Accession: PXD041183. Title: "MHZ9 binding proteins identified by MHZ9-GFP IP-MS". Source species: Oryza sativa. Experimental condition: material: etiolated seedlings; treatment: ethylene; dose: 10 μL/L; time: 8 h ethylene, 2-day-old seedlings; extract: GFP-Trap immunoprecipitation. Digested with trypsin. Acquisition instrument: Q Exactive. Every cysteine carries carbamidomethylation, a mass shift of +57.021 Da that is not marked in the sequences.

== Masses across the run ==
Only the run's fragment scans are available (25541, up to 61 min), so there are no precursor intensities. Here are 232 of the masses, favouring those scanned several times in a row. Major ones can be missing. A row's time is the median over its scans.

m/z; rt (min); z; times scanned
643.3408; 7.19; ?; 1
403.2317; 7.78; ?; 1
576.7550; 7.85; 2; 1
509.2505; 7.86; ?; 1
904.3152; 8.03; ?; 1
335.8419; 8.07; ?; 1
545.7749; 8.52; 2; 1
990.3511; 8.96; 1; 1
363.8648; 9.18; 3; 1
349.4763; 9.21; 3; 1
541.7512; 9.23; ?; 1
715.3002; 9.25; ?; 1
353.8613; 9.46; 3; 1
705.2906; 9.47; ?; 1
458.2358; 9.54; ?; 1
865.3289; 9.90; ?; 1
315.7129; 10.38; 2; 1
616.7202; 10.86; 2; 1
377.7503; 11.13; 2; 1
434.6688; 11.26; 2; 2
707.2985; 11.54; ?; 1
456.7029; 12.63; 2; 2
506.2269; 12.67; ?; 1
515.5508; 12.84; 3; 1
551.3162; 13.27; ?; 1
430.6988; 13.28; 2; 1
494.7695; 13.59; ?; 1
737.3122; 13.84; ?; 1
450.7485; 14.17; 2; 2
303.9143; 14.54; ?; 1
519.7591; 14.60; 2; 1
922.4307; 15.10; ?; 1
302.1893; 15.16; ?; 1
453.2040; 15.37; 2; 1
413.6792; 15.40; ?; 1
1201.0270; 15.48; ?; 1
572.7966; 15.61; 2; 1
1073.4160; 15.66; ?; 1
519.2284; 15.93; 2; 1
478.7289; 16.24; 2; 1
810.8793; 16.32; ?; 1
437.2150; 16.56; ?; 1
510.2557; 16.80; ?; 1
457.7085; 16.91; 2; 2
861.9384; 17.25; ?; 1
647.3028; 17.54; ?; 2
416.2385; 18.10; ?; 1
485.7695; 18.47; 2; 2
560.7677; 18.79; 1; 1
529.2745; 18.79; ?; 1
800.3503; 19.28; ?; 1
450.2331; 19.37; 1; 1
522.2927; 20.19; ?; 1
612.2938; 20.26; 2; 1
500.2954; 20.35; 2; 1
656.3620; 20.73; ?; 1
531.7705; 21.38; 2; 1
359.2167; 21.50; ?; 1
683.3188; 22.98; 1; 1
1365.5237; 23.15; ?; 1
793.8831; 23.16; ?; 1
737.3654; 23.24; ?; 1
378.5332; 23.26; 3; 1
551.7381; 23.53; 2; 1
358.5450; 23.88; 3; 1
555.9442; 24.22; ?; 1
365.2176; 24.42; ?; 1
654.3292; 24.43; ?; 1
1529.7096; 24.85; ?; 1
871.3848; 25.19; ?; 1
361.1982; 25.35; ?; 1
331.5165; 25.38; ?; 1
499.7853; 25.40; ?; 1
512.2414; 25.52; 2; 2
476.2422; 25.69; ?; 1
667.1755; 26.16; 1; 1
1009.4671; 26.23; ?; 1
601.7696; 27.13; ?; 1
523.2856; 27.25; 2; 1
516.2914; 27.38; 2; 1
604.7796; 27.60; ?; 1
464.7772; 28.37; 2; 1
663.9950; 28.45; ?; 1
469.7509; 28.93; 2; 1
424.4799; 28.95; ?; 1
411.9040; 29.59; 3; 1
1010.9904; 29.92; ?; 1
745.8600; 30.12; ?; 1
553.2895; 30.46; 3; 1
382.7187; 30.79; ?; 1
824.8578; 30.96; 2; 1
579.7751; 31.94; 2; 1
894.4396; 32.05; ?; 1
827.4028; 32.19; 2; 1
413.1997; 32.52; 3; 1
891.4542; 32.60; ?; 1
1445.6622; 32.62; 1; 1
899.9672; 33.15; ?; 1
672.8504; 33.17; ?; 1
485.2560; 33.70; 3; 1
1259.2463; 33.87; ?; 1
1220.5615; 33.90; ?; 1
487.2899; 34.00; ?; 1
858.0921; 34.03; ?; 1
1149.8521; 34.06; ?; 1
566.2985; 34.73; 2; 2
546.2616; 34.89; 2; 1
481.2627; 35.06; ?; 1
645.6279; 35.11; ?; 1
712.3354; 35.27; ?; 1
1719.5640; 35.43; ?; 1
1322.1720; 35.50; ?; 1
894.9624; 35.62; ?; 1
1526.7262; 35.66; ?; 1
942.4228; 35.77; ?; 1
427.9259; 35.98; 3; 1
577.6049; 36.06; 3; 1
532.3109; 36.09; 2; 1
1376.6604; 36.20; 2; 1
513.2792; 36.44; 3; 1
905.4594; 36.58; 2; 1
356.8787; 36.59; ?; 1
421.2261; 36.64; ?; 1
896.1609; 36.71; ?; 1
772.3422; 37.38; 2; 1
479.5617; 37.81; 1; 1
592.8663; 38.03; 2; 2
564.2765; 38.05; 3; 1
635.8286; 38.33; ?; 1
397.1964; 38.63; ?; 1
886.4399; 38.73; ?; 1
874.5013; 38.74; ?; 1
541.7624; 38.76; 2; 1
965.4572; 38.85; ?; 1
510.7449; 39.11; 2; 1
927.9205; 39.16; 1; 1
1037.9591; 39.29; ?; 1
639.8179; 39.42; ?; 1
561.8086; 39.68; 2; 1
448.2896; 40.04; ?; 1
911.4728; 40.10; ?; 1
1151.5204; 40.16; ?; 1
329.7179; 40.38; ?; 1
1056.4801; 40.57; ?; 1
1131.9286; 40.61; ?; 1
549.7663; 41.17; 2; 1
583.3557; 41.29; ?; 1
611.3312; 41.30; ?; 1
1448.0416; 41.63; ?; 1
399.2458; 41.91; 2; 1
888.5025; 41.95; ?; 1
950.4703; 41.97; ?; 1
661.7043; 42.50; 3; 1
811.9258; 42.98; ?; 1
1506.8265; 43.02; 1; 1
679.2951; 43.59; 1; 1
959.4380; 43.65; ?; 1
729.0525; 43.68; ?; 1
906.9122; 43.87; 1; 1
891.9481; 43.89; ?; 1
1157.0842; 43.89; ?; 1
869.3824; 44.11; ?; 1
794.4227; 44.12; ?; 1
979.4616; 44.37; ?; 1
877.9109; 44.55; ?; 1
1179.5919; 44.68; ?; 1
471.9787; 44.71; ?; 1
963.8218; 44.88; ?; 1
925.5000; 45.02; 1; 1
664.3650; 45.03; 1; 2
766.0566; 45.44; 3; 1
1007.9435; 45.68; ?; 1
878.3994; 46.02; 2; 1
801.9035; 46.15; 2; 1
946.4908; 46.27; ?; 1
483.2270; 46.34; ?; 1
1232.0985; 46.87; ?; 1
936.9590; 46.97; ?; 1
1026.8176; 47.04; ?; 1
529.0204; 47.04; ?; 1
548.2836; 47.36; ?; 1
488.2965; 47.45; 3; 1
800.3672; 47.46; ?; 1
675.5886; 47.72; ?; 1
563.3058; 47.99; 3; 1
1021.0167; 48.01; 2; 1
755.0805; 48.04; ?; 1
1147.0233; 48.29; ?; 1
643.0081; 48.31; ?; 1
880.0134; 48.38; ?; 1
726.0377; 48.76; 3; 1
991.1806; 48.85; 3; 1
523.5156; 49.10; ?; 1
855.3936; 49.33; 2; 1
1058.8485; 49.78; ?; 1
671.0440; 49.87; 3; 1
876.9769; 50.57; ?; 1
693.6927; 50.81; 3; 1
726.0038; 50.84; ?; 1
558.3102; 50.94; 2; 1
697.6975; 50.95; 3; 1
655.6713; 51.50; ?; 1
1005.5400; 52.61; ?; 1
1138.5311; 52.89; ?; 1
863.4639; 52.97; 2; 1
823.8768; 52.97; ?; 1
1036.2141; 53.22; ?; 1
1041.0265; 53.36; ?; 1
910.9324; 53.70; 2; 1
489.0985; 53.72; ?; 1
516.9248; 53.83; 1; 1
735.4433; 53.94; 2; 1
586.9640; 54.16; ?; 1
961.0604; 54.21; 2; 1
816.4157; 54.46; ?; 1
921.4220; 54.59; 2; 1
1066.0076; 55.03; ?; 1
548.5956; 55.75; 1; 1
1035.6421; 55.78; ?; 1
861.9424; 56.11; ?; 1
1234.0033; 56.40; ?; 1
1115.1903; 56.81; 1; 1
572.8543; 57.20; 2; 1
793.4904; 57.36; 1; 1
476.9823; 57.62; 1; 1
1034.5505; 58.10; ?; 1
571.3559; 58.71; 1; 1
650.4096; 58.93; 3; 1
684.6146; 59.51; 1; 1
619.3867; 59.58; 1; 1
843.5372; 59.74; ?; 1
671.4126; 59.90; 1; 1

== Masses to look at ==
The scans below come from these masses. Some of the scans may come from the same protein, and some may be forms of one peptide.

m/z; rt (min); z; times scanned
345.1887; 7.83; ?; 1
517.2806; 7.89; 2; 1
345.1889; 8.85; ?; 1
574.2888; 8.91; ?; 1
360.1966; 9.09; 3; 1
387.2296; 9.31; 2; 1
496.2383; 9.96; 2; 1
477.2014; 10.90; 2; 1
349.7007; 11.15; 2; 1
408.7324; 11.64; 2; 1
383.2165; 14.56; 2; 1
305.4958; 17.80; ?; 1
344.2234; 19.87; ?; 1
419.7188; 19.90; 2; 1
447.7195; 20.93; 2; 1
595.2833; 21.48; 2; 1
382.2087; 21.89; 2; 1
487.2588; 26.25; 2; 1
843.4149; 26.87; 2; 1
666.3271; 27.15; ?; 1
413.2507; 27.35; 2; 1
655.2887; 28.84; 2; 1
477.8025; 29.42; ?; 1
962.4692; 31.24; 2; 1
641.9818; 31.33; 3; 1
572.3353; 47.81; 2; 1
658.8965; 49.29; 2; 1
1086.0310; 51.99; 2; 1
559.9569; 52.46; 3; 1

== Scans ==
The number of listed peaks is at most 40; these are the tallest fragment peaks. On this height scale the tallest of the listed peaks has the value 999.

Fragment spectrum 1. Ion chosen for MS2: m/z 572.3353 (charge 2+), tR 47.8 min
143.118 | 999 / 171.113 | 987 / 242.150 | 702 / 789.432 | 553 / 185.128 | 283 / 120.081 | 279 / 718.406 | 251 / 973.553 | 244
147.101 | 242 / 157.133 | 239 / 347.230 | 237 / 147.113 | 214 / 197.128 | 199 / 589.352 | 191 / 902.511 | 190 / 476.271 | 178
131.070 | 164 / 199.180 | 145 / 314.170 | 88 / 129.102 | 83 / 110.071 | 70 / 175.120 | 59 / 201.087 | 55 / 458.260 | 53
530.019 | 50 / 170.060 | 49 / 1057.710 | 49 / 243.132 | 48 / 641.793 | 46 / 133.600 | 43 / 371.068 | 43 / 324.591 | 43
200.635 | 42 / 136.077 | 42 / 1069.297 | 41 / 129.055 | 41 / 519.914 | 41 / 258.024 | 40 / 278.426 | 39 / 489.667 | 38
Peptide candidates:
- GLALAEIESLK - secure
Protein: Tripeptidyl-peptidase 2 (TPP2, Q6ESI7)
Identified fragments: 129.102: y1-H2O, 143.118: a2, 147.113: y1, 157.133: internal LA-CO, 171.113: b2, 185.128: internal LA, 201.087: internal AE, 242.150: b3, 243.132: internal EI, 314.170: internal LAE, 347.230: y3, 458.260: y4-H2O, 476.271: y4, 589.352: y5, 718.406: y6, 789.432: y7, 902.511: y8, 973.553: y9

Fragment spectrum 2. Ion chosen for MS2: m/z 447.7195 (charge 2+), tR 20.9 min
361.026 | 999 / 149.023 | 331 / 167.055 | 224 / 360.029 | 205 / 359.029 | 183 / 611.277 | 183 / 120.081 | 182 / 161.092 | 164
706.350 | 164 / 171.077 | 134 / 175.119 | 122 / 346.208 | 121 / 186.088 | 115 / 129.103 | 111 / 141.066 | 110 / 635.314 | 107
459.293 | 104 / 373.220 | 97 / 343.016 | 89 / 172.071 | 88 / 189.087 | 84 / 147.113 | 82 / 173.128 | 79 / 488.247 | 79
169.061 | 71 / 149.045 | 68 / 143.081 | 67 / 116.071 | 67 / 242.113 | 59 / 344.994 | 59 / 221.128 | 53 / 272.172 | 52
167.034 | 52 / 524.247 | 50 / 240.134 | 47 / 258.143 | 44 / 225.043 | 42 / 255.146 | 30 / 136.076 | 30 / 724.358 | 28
Peptide candidates:
- TSAFDTPR - secure
Protein: Tripeptidyl-peptidase 2 (TPP2, Q6ESI7)
Identified fragments: 120.081: immonium F, 161.092: a2, 171.077: b2-H2O, 175.119: y1, 189.087: b2, 242.113: b3-H2O, 255.146: y2-NH3, 272.172: y2, 373.220: y3, 488.247: y4, 635.314: y5, 706.350: y6

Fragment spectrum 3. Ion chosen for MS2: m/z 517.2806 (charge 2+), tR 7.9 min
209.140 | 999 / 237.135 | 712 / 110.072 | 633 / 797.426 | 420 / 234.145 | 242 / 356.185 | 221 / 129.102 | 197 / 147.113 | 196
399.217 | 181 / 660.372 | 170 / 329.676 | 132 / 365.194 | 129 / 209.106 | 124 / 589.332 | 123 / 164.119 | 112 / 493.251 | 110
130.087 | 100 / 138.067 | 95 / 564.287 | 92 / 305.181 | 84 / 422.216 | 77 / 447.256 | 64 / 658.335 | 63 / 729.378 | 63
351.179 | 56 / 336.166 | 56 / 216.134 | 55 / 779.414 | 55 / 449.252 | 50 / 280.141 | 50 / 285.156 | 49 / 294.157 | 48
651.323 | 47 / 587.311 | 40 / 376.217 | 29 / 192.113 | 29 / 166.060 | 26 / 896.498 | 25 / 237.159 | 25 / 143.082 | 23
Peptide candidates:
- HVHAAAAAASK - secure
Protein: SKP1-like protein 1 (SKP1, Q6PL11)
Identified fragments: 110.072: immonium H, 129.102: y1-H2O, 130.087: y1-NH3, 143.082: internal AA, 147.113: y1, 209.140: a2, 216.134: y2-H2O, 234.145: y2, 237.135: b2, 280.141: internal HAA, 285.156: internal AAAA, 294.157: b6^2, 305.181: y3, 329.676: b7^2, 351.179: internal HAAA, 356.185: b3-H2O, 365.194: b8^2, 376.217: y4, 399.217: y9^2, 447.256: y5, 587.311: b6, 589.332: y7, 660.372: y8, 729.378: b8, 779.414: y9-H2O, 797.426: y9, 896.498: y10

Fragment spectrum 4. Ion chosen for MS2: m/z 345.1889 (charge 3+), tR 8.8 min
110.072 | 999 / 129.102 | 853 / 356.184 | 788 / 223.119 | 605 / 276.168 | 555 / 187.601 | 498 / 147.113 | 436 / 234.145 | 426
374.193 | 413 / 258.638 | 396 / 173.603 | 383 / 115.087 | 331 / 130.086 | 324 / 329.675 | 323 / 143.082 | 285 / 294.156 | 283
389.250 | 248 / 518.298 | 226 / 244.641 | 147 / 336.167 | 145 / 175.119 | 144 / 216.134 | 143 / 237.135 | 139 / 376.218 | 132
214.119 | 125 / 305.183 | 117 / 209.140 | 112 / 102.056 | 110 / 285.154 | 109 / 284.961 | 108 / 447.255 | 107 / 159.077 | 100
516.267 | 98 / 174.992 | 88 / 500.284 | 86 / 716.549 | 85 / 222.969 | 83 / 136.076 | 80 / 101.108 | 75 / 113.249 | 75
The same neutral mass as scan 3, in a different charge state. Shared peaks include scan 3's b2, b6^2, b7^2, y1, y2, y3, y4 and y5.
Peptide candidates:
- HVHAAAAAASK - secure
Protein: SKP1-like protein 1 (SKP1, Q6PL11)
Identified fragments: 101.108: immonium K, 110.072: immonium H, 115.087: internal AA-CO, 129.102: y1-H2O, 130.086: y1-NH3, 143.082: internal AA, 147.113: y1, 159.077: internal AS, 187.601: b3^2, 209.140: a2, 214.119: internal AAA, 216.134: y2-H2O, 223.119: b4^2, 234.145: y2, 237.135: b2, 258.638: b5^2, 285.154: b6-H2O^2, 294.156: b6^2, 305.183: y3, 329.675: b7^2, 356.184: b3-H2O, 374.193: b3, 376.218: y4, 447.255: y5, 500.284: y6-H2O, 516.267: b5, 518.298: y6

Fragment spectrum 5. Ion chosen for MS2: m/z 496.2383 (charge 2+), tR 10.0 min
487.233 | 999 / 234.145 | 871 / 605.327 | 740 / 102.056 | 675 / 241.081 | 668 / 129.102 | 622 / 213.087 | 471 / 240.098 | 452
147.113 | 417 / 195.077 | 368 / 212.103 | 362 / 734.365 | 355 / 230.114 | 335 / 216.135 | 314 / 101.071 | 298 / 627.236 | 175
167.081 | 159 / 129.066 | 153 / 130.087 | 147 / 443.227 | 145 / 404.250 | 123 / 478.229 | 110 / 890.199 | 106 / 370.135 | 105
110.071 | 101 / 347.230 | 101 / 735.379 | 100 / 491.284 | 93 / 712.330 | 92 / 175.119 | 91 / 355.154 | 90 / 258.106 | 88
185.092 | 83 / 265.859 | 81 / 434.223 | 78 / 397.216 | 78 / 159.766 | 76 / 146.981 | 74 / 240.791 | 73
Peptide candidates:
- QEEGGSGLSK - secure
Protein: glutathione gamma-glutamylcysteinyltransferase (OsPCS2, A0A1Q2SVY7)
Identified fragments: 101.071: a1, 102.056: immonium E, 129.102: y1-H2O, 130.087: y1-NH3, 147.113: y1, 216.135: y2-H2O, 230.114: a2, 234.145: y2, 240.098: b2-H2O, 241.081: b2-NH3, 258.106: b2, 347.230: y3, 404.250: y4, 487.233: prec-H2O^2, 491.284: y5, 605.327: y7, 627.236: b7-H2O, 734.365: y8

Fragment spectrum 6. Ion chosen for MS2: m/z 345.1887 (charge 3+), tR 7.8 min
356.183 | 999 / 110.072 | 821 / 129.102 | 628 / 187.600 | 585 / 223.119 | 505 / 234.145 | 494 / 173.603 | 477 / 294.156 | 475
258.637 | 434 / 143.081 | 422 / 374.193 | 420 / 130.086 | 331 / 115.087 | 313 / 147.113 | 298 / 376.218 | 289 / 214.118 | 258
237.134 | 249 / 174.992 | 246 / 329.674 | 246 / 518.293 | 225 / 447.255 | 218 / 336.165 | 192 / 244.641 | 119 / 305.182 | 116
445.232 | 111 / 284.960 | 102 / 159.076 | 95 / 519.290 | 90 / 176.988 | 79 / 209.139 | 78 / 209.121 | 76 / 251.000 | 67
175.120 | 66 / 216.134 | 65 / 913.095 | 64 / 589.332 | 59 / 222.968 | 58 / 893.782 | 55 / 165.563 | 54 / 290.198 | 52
The same precursor as scan 4. The peaks in common include scan 4's b6^2, b7^2, y1, y2, y3, y4, y5 and y6.
Peptide candidates:
- HVHAAAAAASK - secure
Protein: SKP1-like protein 1 (SKP1, Q6PL11)
Identified fragments: 110.072: immonium H, 115.087: internal AA-CO, 129.102: y1-H2O, 130.086: y1-NH3, 143.081: internal AA, 147.113: y1, 159.076: internal AS, 187.600: b3^2, 209.139: a2, 214.118: internal AAA, 216.134: y2-H2O, 223.119: b4^2, 234.145: y2, 237.134: b2, 258.637: b5^2, 294.156: b6^2, 305.182: y3, 329.674: b7^2, 356.183: b3-H2O, 374.193: b3, 376.218: y4, 445.232: b4, 447.255: y5, 518.293: y6, 589.332: y7

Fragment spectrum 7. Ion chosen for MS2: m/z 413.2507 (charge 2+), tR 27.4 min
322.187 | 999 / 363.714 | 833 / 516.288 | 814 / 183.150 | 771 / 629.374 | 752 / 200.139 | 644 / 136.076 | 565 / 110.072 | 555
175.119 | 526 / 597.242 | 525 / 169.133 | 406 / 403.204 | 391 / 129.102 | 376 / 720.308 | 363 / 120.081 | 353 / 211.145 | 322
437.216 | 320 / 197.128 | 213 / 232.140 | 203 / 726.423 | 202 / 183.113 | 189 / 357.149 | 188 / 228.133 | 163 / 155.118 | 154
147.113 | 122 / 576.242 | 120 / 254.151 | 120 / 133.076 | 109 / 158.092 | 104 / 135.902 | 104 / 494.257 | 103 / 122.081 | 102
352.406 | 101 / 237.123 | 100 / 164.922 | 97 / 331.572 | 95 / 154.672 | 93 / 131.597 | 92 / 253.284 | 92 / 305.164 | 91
Peptide candidates:
- VPLLNNR - probable
Protein: Tripeptidyl-peptidase 2 (TPP2, Q6ESI7)
Identified fragments: 158.092: y1-NH3, 169.133: a2, 175.119: y1, 197.128: b2, 363.714: y6^2, 403.204: y3, 516.288: y4, 629.374: y5, 726.423: y6

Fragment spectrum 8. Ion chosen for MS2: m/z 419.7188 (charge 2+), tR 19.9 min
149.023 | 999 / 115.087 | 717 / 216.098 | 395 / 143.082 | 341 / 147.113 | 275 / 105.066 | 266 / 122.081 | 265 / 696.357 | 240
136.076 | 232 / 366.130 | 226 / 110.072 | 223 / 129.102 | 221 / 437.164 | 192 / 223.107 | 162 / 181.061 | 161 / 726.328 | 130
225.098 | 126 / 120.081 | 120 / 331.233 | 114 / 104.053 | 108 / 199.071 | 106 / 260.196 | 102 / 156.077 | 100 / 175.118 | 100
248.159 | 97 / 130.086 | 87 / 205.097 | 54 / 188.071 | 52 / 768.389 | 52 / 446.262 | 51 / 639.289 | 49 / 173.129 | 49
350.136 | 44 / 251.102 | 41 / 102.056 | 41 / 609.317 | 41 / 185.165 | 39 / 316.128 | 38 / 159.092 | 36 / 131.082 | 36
Peptide candidates:
- AASYDAIK - secure
Protein: Glyceraldehyde-3-phosphate dehydrogenase 1, cytosolic (GAPC1, Q0J8A4)
Identified fragments: 115.087: a2, 129.102: y1-H2O, 130.086: y1-NH3, 136.076: immonium Y, 143.082: b2, 147.113: y1, 260.196: y2, 331.233: y3, 350.136: internal YDA, 366.130: internal SYD, 437.164: internal ASYD, 446.262: y4, 609.317: y5, 696.357: y6

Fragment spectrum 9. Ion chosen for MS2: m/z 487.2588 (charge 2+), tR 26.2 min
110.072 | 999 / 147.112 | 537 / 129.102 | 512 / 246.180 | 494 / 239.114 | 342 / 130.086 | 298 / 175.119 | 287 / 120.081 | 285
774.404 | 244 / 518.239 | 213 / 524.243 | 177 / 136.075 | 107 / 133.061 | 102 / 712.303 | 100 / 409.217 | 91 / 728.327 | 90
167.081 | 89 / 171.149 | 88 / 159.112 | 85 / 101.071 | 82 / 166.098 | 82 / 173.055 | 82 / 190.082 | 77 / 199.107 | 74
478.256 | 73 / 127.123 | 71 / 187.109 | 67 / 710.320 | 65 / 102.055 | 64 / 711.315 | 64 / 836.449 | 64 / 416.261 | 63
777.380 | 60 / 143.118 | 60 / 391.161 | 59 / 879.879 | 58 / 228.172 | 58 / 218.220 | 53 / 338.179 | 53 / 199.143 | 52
Peptide candidates:
- HTVAGFDVK - secure
Protein: GTP diphosphokinase CRSH2, chloroplastic (CRSH2, Q6ATB2)
Identified fragments: 110.072: immonium H, 120.081: immonium F, 129.102: y1-H2O, 130.086: y1-NH3, 147.112: y1, 228.172: y2-H2O, 239.114: b2, 246.180: y2, 338.179: b3, 391.161: internal AGFD, 409.217: b4, 478.256: prec-H2O^2, 710.320: b7-H2O, 728.327: b7, 836.449: y8

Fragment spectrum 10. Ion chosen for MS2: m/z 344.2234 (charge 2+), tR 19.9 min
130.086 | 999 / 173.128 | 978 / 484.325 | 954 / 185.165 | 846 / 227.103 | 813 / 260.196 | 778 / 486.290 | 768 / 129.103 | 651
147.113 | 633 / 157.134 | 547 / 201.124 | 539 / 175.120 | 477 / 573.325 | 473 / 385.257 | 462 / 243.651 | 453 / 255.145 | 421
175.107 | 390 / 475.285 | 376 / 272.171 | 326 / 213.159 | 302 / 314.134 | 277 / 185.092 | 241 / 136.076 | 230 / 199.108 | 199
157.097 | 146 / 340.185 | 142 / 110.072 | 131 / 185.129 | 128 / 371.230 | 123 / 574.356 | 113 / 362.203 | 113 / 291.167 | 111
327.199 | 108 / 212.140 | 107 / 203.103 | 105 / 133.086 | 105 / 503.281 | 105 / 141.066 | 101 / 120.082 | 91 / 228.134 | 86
Peptide candidates:
- LVLAGSK - uncertain
- LVIAGSK - uncertain
Leucine and isoleucine cannot be told apart here.
Protein: Auxin-induced protein (OJ1191_A10.104, A0A5S6R8N9)
Identified fragments for the first candidate: 129.103: y1-H2O, 130.086: y1-NH3, 147.113: y1, 185.165: a2, 213.159: b2, 291.167: y3, 362.203: y4, 475.285: y5, 574.356: y6

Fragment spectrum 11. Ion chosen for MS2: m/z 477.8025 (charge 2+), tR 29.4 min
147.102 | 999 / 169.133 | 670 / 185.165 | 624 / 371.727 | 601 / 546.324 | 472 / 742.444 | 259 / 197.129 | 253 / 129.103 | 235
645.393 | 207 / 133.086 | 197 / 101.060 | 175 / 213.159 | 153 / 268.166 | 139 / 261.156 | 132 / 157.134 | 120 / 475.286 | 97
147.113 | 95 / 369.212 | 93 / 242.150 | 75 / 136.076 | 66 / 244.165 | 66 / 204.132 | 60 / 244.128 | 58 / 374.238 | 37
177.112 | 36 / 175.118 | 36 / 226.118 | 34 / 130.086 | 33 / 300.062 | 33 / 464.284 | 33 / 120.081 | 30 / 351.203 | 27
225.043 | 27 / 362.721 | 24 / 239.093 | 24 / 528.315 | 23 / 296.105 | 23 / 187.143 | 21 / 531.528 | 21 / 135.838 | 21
Peptide candidates:
- LVPVATLNK - secure
Protein: Tripeptidyl-peptidase 2 (TPP2, Q6ESI7)
Identified fragments: 129.103: y1-H2O, 130.086: y1-NH3, 147.113: y1, 169.133: internal VP-CO, 185.165: a2, 197.129: internal VP, 213.159: b2, 244.128: y2-NH3, 261.156: y2, 268.166: internal PVA, 362.721: y7-H2O^2, 369.212: internal PVAT, 371.727: y7^2, 374.238: y3, 475.286: y4, 528.315: y5-H2O, 546.324: y5, 645.393: y6, 742.444: y7

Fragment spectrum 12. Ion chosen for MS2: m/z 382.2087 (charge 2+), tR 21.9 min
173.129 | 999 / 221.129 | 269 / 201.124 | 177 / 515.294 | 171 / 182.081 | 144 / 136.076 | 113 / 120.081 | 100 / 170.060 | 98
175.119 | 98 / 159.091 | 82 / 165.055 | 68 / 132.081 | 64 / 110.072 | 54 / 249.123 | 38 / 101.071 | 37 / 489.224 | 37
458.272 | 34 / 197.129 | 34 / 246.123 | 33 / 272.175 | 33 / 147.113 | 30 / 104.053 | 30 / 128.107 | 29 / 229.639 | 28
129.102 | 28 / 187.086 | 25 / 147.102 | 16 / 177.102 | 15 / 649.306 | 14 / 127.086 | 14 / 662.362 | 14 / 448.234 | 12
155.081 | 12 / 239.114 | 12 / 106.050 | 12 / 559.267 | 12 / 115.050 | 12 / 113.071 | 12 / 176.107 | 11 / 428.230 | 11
Peptide candidates:
- TFGPVSR - probable
Protein: Eukaryotic translation initiation factor 3 subunit G (Os02g0788400, A3AC46)
Identified fragments: 120.081: immonium F, 175.119: y1, 221.129: a2, 229.639: y4^2, 249.123: b2, 458.272: y4, 515.294: y5, 662.362: y6

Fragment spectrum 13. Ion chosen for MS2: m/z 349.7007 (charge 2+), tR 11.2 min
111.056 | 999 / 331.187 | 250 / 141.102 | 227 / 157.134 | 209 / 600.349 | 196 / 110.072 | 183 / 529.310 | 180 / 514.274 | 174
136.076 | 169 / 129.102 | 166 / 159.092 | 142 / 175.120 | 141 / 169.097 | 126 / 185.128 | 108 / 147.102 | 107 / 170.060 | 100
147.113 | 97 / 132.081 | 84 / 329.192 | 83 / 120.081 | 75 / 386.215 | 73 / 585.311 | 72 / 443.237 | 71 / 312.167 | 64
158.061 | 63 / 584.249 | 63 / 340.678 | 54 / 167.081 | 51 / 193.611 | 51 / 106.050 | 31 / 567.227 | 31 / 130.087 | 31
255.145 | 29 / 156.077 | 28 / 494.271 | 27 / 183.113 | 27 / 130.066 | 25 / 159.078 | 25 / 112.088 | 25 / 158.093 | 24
Peptide candidates:
- LAAGPGGR - probable
Protein: Os09g0422000 protein (Os09g0422000, Q69P55)
Identified fragments: 112.088: immonium R-NH3, 157.134: a2, 158.093: y1-NH3, 175.120: y1, 185.128: b2, 193.611: y4^2, 386.215: y4, 443.237: y5, 514.274: y6, 585.311: y7

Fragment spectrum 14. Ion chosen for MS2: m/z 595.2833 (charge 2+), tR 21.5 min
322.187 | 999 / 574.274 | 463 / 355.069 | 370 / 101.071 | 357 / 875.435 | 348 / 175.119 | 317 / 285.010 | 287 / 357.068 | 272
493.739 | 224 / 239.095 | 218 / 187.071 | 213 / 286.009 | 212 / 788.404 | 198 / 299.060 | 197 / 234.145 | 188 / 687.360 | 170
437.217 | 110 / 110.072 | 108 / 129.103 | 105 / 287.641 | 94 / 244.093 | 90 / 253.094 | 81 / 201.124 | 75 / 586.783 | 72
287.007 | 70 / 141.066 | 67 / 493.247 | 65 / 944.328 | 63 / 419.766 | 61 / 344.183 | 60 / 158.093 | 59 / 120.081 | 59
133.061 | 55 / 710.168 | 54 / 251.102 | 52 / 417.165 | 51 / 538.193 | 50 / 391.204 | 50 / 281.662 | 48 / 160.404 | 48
Peptide candidates:
- ADQSTIHDFR - secure
Protein: glutathione gamma-glutamylcysteinyltransferase (OsPCS2, A0A1Q2SVY7)
Identified fragments: 101.071: immonium Q, 110.072: immonium H, 120.081: immonium F, 158.093: y1-NH3, 175.119: y1, 187.071: b2, 244.093: internal DQ, 253.094: internal HD, 322.187: y2, 344.183: y5^2, 437.217: y3, 493.247: y8-H2O^2, 493.739: y8-NH3^2, 574.274: y4, 687.360: y5, 788.404: y6, 875.435: y7

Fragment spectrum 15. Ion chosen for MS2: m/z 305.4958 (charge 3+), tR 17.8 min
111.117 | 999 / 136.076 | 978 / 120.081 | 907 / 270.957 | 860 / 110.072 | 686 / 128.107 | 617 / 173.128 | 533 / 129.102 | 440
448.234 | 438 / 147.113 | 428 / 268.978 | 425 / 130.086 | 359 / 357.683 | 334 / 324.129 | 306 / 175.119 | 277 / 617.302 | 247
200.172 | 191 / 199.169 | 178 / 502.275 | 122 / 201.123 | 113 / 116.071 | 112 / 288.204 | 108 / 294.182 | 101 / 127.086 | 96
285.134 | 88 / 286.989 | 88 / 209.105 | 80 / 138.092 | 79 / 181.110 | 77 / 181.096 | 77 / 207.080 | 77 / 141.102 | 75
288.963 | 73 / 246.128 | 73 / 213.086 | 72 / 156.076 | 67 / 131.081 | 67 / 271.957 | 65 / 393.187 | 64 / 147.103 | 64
Peptide candidates:
- VTPDAHFK - secure
Protein: Acyl carrier protein (LOC_Os03g22950, Q10LF1)
Identified fragments: 110.072: immonium H, 120.081: immonium F, 129.102: y1-H2O, 130.086: y1-NH3, 147.113: y1, 173.128: a2, 201.123: b2, 294.182: y2, 324.129: internal DAH, 357.683: y6^2, 502.275: y4, 617.302: y5

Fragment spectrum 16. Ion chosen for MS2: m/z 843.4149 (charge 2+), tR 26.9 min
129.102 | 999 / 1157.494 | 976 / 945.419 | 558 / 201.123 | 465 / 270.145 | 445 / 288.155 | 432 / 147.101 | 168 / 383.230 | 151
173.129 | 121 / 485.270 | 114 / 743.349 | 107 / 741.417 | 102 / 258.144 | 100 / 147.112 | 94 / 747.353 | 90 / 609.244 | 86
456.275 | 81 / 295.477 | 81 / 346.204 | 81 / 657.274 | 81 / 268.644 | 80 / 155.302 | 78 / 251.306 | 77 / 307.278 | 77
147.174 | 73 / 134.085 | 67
Peptide candidates:
- SLSLKPDPEDEEAQK - probable
Protein: Tripeptidyl-peptidase 2 (TPP2, Q6ESI7)
Identified fragments: 129.102: y1-H2O, 147.112: y1, 173.129: a2, 201.123: b2, 258.144: y2-NH3, 270.145: b3-H2O, 288.155: b3, 346.204: y3, 383.230: b4-H2O, 741.417: b7, 743.349: y13^2, 945.419: y8, 1157.494: y10

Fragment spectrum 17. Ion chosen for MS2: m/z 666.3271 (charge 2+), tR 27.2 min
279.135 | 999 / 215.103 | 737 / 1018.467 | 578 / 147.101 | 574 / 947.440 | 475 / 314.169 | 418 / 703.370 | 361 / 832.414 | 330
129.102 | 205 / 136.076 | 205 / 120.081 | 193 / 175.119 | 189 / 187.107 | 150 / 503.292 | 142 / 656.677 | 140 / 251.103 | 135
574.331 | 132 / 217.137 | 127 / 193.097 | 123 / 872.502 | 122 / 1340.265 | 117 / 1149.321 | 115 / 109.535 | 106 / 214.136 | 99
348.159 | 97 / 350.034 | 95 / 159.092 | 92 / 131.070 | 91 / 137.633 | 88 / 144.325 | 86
Peptide candidates:
- VDVADEEAASAVR - secure
Protein: GTP diphosphokinase CRSH2, chloroplastic (CRSH2, Q6ATB2)
Identified fragments: 175.119: y1, 187.107: a2, 215.103: b2, 314.169: b3, 503.292: y5, 574.331: y6, 703.370: y7, 832.414: y8, 947.440: y9, 1018.467: y10

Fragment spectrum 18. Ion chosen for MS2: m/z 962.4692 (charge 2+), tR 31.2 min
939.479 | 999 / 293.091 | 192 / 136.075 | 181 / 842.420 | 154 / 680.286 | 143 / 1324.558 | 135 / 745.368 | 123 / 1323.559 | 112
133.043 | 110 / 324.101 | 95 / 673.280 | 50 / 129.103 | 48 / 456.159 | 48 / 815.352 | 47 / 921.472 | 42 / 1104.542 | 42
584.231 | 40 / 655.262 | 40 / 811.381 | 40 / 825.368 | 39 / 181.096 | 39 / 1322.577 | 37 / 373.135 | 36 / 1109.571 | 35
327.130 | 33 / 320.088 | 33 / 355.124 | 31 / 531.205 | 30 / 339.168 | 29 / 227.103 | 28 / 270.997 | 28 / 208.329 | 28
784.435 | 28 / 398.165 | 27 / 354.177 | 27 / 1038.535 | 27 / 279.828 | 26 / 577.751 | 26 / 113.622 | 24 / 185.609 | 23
Peptide candidates:
- AADDAASAAAAVPPPSGEDLK - probable
Protein: SKP1-like protein 1 (SKP1, Q6PL11)
Identified fragments: 129.103: y1-H2O, 355.124: b4-H2O, 373.135: b4, 584.231: b7-H2O, 655.262: b8-H2O, 673.280: b8, 745.368: y7, 815.352: b10, 842.420: y8, 921.472: y9-H2O, 939.479: y9, 1038.535: y10, 1109.571: y11

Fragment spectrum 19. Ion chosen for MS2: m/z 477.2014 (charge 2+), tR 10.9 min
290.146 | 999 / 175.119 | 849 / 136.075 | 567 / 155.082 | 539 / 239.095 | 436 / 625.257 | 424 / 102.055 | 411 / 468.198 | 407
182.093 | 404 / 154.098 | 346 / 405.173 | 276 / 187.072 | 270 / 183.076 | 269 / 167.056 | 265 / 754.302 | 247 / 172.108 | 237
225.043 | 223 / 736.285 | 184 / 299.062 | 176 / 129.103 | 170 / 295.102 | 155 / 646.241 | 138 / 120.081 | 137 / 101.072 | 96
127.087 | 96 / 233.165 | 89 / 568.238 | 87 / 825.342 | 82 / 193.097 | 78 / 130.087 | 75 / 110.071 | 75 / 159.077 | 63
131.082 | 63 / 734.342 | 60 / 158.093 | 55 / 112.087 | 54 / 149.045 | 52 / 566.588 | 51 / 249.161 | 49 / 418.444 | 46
Peptide candidates:
- QAEGYDDR - secure
Protein: Tripeptidyl-peptidase 2 (TPP2, Q6ESI7)
Identified fragments: 101.072: a1, 102.055: immonium E, 112.087: immonium R-NH3, 136.075: immonium Y, 158.093: y1-NH3, 159.077: internal EG-CO, 172.108: a2, 175.119: y1, 182.093: b2-H2O, 183.076: b2-NH3, 187.072: internal EG, 290.146: y2, 405.173: y3, 468.198: prec-H2O^2, 568.238: y4, 625.257: y5, 646.241: b6-H2O, 736.285: y6-H2O, 754.302: y6, 825.342: y7

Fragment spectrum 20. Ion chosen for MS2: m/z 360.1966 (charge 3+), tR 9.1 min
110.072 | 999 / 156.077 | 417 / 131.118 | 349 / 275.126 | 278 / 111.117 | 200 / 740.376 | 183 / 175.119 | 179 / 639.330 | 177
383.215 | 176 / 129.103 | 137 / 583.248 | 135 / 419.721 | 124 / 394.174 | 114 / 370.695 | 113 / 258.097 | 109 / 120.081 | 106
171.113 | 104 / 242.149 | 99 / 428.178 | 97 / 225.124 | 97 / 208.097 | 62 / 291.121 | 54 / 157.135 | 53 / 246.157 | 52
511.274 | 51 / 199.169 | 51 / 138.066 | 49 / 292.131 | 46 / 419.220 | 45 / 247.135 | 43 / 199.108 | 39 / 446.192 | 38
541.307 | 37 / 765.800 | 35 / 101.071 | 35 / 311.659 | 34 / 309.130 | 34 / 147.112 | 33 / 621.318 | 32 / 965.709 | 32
Peptide candidates:
- LQPTQQHAR - secure
Protein: Os01g0664500 protein (P0003E08.12-1, A0A8J8XFG3)
Identified fragments: 101.071: immonium Q, 110.072: immonium H, 171.113: internal PT-CO, 175.119: y1, 199.108: internal PT, 225.124: b2-NH3, 242.149: b2, 246.157: y2, 311.659: y5-NH3^2, 370.695: y6^2, 383.215: y3, 419.220: y7^2, 511.274: y4, 639.330: y5, 740.376: y6

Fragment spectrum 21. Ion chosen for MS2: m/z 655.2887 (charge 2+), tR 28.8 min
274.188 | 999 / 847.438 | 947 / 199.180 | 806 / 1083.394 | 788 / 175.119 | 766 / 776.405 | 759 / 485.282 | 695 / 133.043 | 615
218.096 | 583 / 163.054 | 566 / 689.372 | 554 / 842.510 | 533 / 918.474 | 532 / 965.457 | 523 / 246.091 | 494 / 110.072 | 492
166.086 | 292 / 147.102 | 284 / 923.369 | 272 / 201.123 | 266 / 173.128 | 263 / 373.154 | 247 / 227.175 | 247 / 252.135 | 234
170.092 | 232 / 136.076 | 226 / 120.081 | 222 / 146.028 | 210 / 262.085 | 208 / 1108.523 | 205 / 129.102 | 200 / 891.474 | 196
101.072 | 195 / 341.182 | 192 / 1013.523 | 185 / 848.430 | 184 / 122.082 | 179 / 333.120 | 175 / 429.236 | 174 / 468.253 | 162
Peptide candidates:
- LICCDQMDVR - favoured
Protein: SEC7 domain-containing protein (OsJ_24760, B9FXY3), if the peptide is right
Identified fragments: 101.072: immonium Q, 133.043: immonium C(cam), 175.119: y1, 199.180: a2, 227.175: b2, 274.188: y2, 923.369: y7, 1083.394: y8

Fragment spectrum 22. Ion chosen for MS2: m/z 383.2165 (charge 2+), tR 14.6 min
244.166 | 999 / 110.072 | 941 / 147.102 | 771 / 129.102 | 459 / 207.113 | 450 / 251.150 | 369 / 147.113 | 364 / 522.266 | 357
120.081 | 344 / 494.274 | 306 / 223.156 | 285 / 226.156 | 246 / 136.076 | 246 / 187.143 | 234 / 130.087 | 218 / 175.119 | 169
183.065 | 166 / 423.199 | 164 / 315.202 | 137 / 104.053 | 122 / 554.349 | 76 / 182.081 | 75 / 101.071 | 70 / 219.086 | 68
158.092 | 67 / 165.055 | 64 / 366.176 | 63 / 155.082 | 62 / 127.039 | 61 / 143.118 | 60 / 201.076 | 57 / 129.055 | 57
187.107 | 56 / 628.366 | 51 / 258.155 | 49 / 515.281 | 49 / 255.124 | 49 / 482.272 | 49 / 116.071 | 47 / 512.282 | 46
Peptide candidates:
- HLDGVPK - secure
Protein: GTP diphosphokinase CRSH2, chloroplastic (CRSH2, Q6ATB2)
Identified fragments: 110.072: immonium H, 129.102: y1-H2O, 130.087: y1-NH3, 147.113: y1, 223.156: a2, 226.156: y2-H2O, 244.166: y2, 251.150: b2, 366.176: b3, 423.199: b4, 494.274: a5, 515.281: y5, 522.266: b5, 628.366: y6

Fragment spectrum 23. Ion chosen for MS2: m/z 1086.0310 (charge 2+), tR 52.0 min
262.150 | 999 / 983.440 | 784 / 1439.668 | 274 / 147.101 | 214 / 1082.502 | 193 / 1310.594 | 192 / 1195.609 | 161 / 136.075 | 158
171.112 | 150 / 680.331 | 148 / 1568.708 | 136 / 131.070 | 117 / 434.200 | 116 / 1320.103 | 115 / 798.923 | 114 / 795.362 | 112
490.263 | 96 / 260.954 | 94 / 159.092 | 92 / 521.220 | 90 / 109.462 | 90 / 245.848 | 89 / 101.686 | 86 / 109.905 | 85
Peptide candidates:
- GIIGYVEEDLVSTDFVGDSR - secure
Protein: Glyceraldehyde-3-phosphate dehydrogenase 1, cytosolic (GAPC1, Q0J8A4)
Identified fragments: 136.075: immonium Y, 171.112: b2, 262.150: y2, 434.200: y4, 521.220: internal YVEE, 680.331: y6, 795.362: y7, 983.440: y9, 1082.502: y10, 1195.609: y11, 1439.668: y13, 1568.708: y14

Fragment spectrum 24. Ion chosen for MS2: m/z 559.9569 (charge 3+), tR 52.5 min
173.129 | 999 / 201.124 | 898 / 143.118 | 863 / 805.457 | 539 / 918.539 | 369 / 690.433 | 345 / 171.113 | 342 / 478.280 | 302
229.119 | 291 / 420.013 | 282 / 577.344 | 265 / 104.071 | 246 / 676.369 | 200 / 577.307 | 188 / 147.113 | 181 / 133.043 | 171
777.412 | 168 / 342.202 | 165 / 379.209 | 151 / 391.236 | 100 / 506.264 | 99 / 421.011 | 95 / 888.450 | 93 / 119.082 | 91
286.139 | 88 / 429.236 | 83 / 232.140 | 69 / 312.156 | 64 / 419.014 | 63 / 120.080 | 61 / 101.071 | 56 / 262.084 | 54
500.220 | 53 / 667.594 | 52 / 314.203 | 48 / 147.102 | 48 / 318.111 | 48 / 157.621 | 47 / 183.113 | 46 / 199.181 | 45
Peptide candidates:
- GLLDLTCQTVADMIK - secure
Protein: SKP1-like protein 1 (SKP1, Q6PL11) (or a close relative)
Identified fragments: 101.071: immonium Q, 133.043: immonium C(cam), 143.118: a2, 147.113: y1, 171.113: b2, 286.139: internal VAD, 318.111: internal ADM, 342.202: internal LLD, 391.236: y3, 506.264: y4, 577.307: y5, 676.369: y6, 777.412: y7, 888.450: y8-NH3

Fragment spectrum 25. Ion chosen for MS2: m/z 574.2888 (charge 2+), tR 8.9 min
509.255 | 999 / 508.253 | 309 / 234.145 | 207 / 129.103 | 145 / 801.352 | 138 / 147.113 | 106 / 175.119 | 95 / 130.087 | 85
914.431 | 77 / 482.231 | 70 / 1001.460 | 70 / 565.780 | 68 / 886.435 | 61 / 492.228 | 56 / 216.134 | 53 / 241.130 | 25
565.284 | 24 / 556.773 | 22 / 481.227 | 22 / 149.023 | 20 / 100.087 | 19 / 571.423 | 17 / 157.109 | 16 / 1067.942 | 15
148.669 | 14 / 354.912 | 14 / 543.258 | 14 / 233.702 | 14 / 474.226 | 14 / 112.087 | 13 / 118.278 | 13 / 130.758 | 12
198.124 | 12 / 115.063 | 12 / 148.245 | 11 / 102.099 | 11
Peptide candidates:
- RQEEGGSGLSK - probable
Protein: glutathione gamma-glutamylcysteinyltransferase (OsPCS2, A0A1Q2SVY7)
Identified fragments: 112.087: immonium R-NH3, 129.103: y1-H2O, 130.087: y1-NH3, 147.113: y1, 216.134: y2-H2O, 234.145: y2, 492.228: b10-H2O^2, 543.258: b4, 565.284: prec-H2O^2, 565.780: prec-NH3^2, 801.352: b8, 886.435: a9, 914.431: b9, 1001.460: b10

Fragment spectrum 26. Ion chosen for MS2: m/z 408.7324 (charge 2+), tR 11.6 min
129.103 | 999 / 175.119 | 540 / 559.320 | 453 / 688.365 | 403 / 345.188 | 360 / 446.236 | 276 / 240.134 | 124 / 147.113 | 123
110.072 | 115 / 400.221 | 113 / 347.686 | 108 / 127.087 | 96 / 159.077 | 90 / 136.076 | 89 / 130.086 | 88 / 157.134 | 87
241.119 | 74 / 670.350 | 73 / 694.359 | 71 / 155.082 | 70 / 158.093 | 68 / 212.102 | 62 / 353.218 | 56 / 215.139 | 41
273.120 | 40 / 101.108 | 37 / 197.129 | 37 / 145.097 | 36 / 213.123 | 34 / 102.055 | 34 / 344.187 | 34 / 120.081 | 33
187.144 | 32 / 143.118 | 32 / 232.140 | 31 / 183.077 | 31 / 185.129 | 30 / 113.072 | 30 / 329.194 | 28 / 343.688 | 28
Peptide candidates:
- KEIGVDR - secure
Protein: Tripeptidyl-peptidase 2 (TPP2, Q6ESI7)
Identified fragments: 101.108: a1, 102.055: immonium E, 158.093: y1-NH3, 175.119: y1, 240.134: b2-H2O, 241.119: b2-NH3, 273.120: y2-NH3, 353.218: b3-H2O, 400.221: prec-NH3^2, 446.236: y4, 559.320: y5, 670.350: y6-H2O, 688.365: y6

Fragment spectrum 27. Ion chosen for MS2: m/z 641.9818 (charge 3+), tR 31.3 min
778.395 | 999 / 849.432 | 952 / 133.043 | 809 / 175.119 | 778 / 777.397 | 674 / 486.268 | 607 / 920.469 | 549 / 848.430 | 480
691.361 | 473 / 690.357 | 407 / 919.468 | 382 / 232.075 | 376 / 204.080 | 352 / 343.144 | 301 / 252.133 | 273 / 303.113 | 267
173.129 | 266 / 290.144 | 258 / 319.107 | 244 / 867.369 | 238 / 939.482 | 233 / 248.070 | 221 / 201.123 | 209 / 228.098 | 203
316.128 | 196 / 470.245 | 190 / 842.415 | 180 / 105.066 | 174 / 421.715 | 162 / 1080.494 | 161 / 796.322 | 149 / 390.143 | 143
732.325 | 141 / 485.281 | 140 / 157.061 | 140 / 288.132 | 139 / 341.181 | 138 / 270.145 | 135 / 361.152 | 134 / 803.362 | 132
Peptide candidates:
- AADDAASAAAAVPPPSGEDLK - uncertain
Protein: SKP1-like protein 1 (SKP1, Q6PL11), if the peptide is right
Identified fragments: 421.715: y8^2, 470.245: y9^2, 842.415: y8, 939.482: y9

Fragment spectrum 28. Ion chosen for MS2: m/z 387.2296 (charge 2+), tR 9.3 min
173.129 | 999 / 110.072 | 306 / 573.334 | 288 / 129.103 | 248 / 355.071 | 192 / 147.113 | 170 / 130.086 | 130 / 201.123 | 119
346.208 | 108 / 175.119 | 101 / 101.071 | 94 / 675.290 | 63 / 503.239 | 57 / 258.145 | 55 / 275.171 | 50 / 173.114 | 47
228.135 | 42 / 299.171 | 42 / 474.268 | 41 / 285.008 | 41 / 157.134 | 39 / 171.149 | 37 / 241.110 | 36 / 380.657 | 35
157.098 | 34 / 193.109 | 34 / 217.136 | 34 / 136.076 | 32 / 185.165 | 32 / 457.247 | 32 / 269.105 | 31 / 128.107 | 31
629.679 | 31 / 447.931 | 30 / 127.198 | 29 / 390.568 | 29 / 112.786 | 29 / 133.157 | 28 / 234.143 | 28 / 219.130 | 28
Peptide candidates:
- TVVQAQK - secure
Protein: Adenylate kinase 3 (ADK-A, Q08479) (or a close relative)
Identified fragments: 101.071: immonium Q, 129.103: y1-H2O, 130.086: y1-NH3, 147.113: y1, 173.129: a2, 201.123: b2, 228.135: internal VQ, 258.145: y2-NH3, 275.171: y2, 299.171: internal VQA, 346.208: y3, 474.268: y4, 573.334: y5

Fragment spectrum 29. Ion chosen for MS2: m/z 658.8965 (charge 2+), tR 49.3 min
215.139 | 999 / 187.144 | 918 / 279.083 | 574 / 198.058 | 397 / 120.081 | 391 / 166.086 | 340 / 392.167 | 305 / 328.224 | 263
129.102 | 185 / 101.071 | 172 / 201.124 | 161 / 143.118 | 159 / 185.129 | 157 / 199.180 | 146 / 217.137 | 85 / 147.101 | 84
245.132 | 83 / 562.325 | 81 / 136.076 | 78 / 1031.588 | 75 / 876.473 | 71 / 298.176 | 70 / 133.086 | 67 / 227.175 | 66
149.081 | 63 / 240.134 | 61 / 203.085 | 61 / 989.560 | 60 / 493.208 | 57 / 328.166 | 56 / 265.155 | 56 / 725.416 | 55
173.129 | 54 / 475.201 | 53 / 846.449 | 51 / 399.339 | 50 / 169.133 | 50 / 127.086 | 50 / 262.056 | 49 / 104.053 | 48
Peptide candidates:
- TLLLGEKPVTVF - secure
Protein: Glyceraldehyde-3-phosphate dehydrogenase 1, cytosolic (GAPC1, Q0J8A4)
Identified fragments: 120.081: immonium F, 166.086: y1, 173.129: internal VT-CO, 187.144: a2, 199.180: internal LL-CO, 201.124: internal VT, 215.139: b2, 227.175: internal LL, 265.155: y2, 298.176: internal PVT, 328.224: b3, 562.325: y5, 876.473: y8, 989.560: y9

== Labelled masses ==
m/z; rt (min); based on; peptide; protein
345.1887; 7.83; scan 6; HVHAAAAAASK; SKP1
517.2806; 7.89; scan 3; HVHAAAAAASK; SKP1
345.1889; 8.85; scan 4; HVHAAAAAASK; SKP1
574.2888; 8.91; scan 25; RQEEGGSGLSK; OsPCS2
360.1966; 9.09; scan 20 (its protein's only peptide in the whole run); LQPTQQHAR; Os01g0664500 protein (A0A8J8XFG3) (rests on one peptide)
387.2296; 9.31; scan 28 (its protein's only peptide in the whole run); TVVQAQK; ADK-A (or a close relative) (rests on one peptide)
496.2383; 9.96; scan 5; QEEGGSGLSK; OsPCS2
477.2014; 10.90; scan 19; QAEGYDDR; TPP2
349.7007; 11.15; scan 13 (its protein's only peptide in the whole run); LAAGPGGR; Os09g0422000 protein (Q69P55) (rests on one peptide)
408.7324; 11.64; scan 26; KEIGVDR; TPP2
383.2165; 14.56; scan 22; HLDGVPK; CRSH2
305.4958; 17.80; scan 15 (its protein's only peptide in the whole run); VTPDAHFK; Acyl carrier protein (Q10LF1) (rests on one peptide)
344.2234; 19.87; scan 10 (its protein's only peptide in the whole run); LVLAGSK (I or L uncertain); Auxin-induced protein (A0A5S6R8N9) (rests on one peptide)
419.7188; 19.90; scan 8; AASYDAIK; GAPC1
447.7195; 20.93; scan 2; TSAFDTPR; TPP2
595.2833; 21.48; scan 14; ADQSTIHDFR; OsPCS2
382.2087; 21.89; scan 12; TFGPVSR; Eukaryotic translation initiation factor 3 subunit G (A3AC46)
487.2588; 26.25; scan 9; HTVAGFDVK; CRSH2
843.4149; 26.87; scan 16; SLSLKPDPEDEEAQK; TPP2
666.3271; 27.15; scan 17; VDVADEEAASAVR; CRSH2
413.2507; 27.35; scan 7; VPLLNNR; TPP2
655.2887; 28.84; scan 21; LICCDQMDVR (uncertain); SEC7 domain-containing protein (B9FXY3), if the peptide is right
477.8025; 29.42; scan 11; LVPVATLNK; TPP2
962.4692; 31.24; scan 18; AADDAASAAAAVPPPSGEDLK; SKP1
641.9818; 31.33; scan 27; AADDAASAAAAVPPPSGEDLK (uncertain); SKP1, if the peptide is right
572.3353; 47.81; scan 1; GLALAEIESLK; TPP2
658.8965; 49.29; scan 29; TLLLGEKPVTVF; GAPC1
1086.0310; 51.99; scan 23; GIIGYVEEDLVSTDFVGDSR; GAPC1
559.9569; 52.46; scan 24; GLLDLTCQTVADMIK; SKP1 (or a close relative)

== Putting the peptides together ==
- Scans 1, 2, 7, 11, 16, 19 and 26: 7 peptides of Tripeptidyl-peptidase 2 (TPP2, Q6ESI7). These scans cover residues 101-107, 267-274, 778-785, 885-893, 942-948, 1213-1227 and 1247-1257 of its 1359 residues.
- Scans 3, 4, 6, 18 and 24: 3 peptides of SKP1-like protein 1 (SKP1, Q6PL11). These scans cover residues 66-97 and 125-139 of its 173 residues. 1 of the peptides could also come from a close relative. Scan 27 may belong here too.
- Scans 5, 14 and 25: 3 peptides of glutathione gamma-glutamylcysteinyltransferase (OsPCS2, A0A1Q2SVY7). These scans cover residues 124-133 and 287-297 of its 502 residues.
- Scans 8, 23 and 29: 3 peptides of Glyceraldehyde-3-phosphate dehydrogenase 1, cytosolic (GAPC1, Q0J8A4). These scans cover residues 68-79, 254-261 and 274-293 of its 337 residues.
- Scans 9, 17 and 22: 3 peptides of GTP diphosphokinase CRSH2, chloroplastic (CRSH2, Q6ATB2). These scans cover residues 152-164, 189-195 and 275-283 of its 559 residues.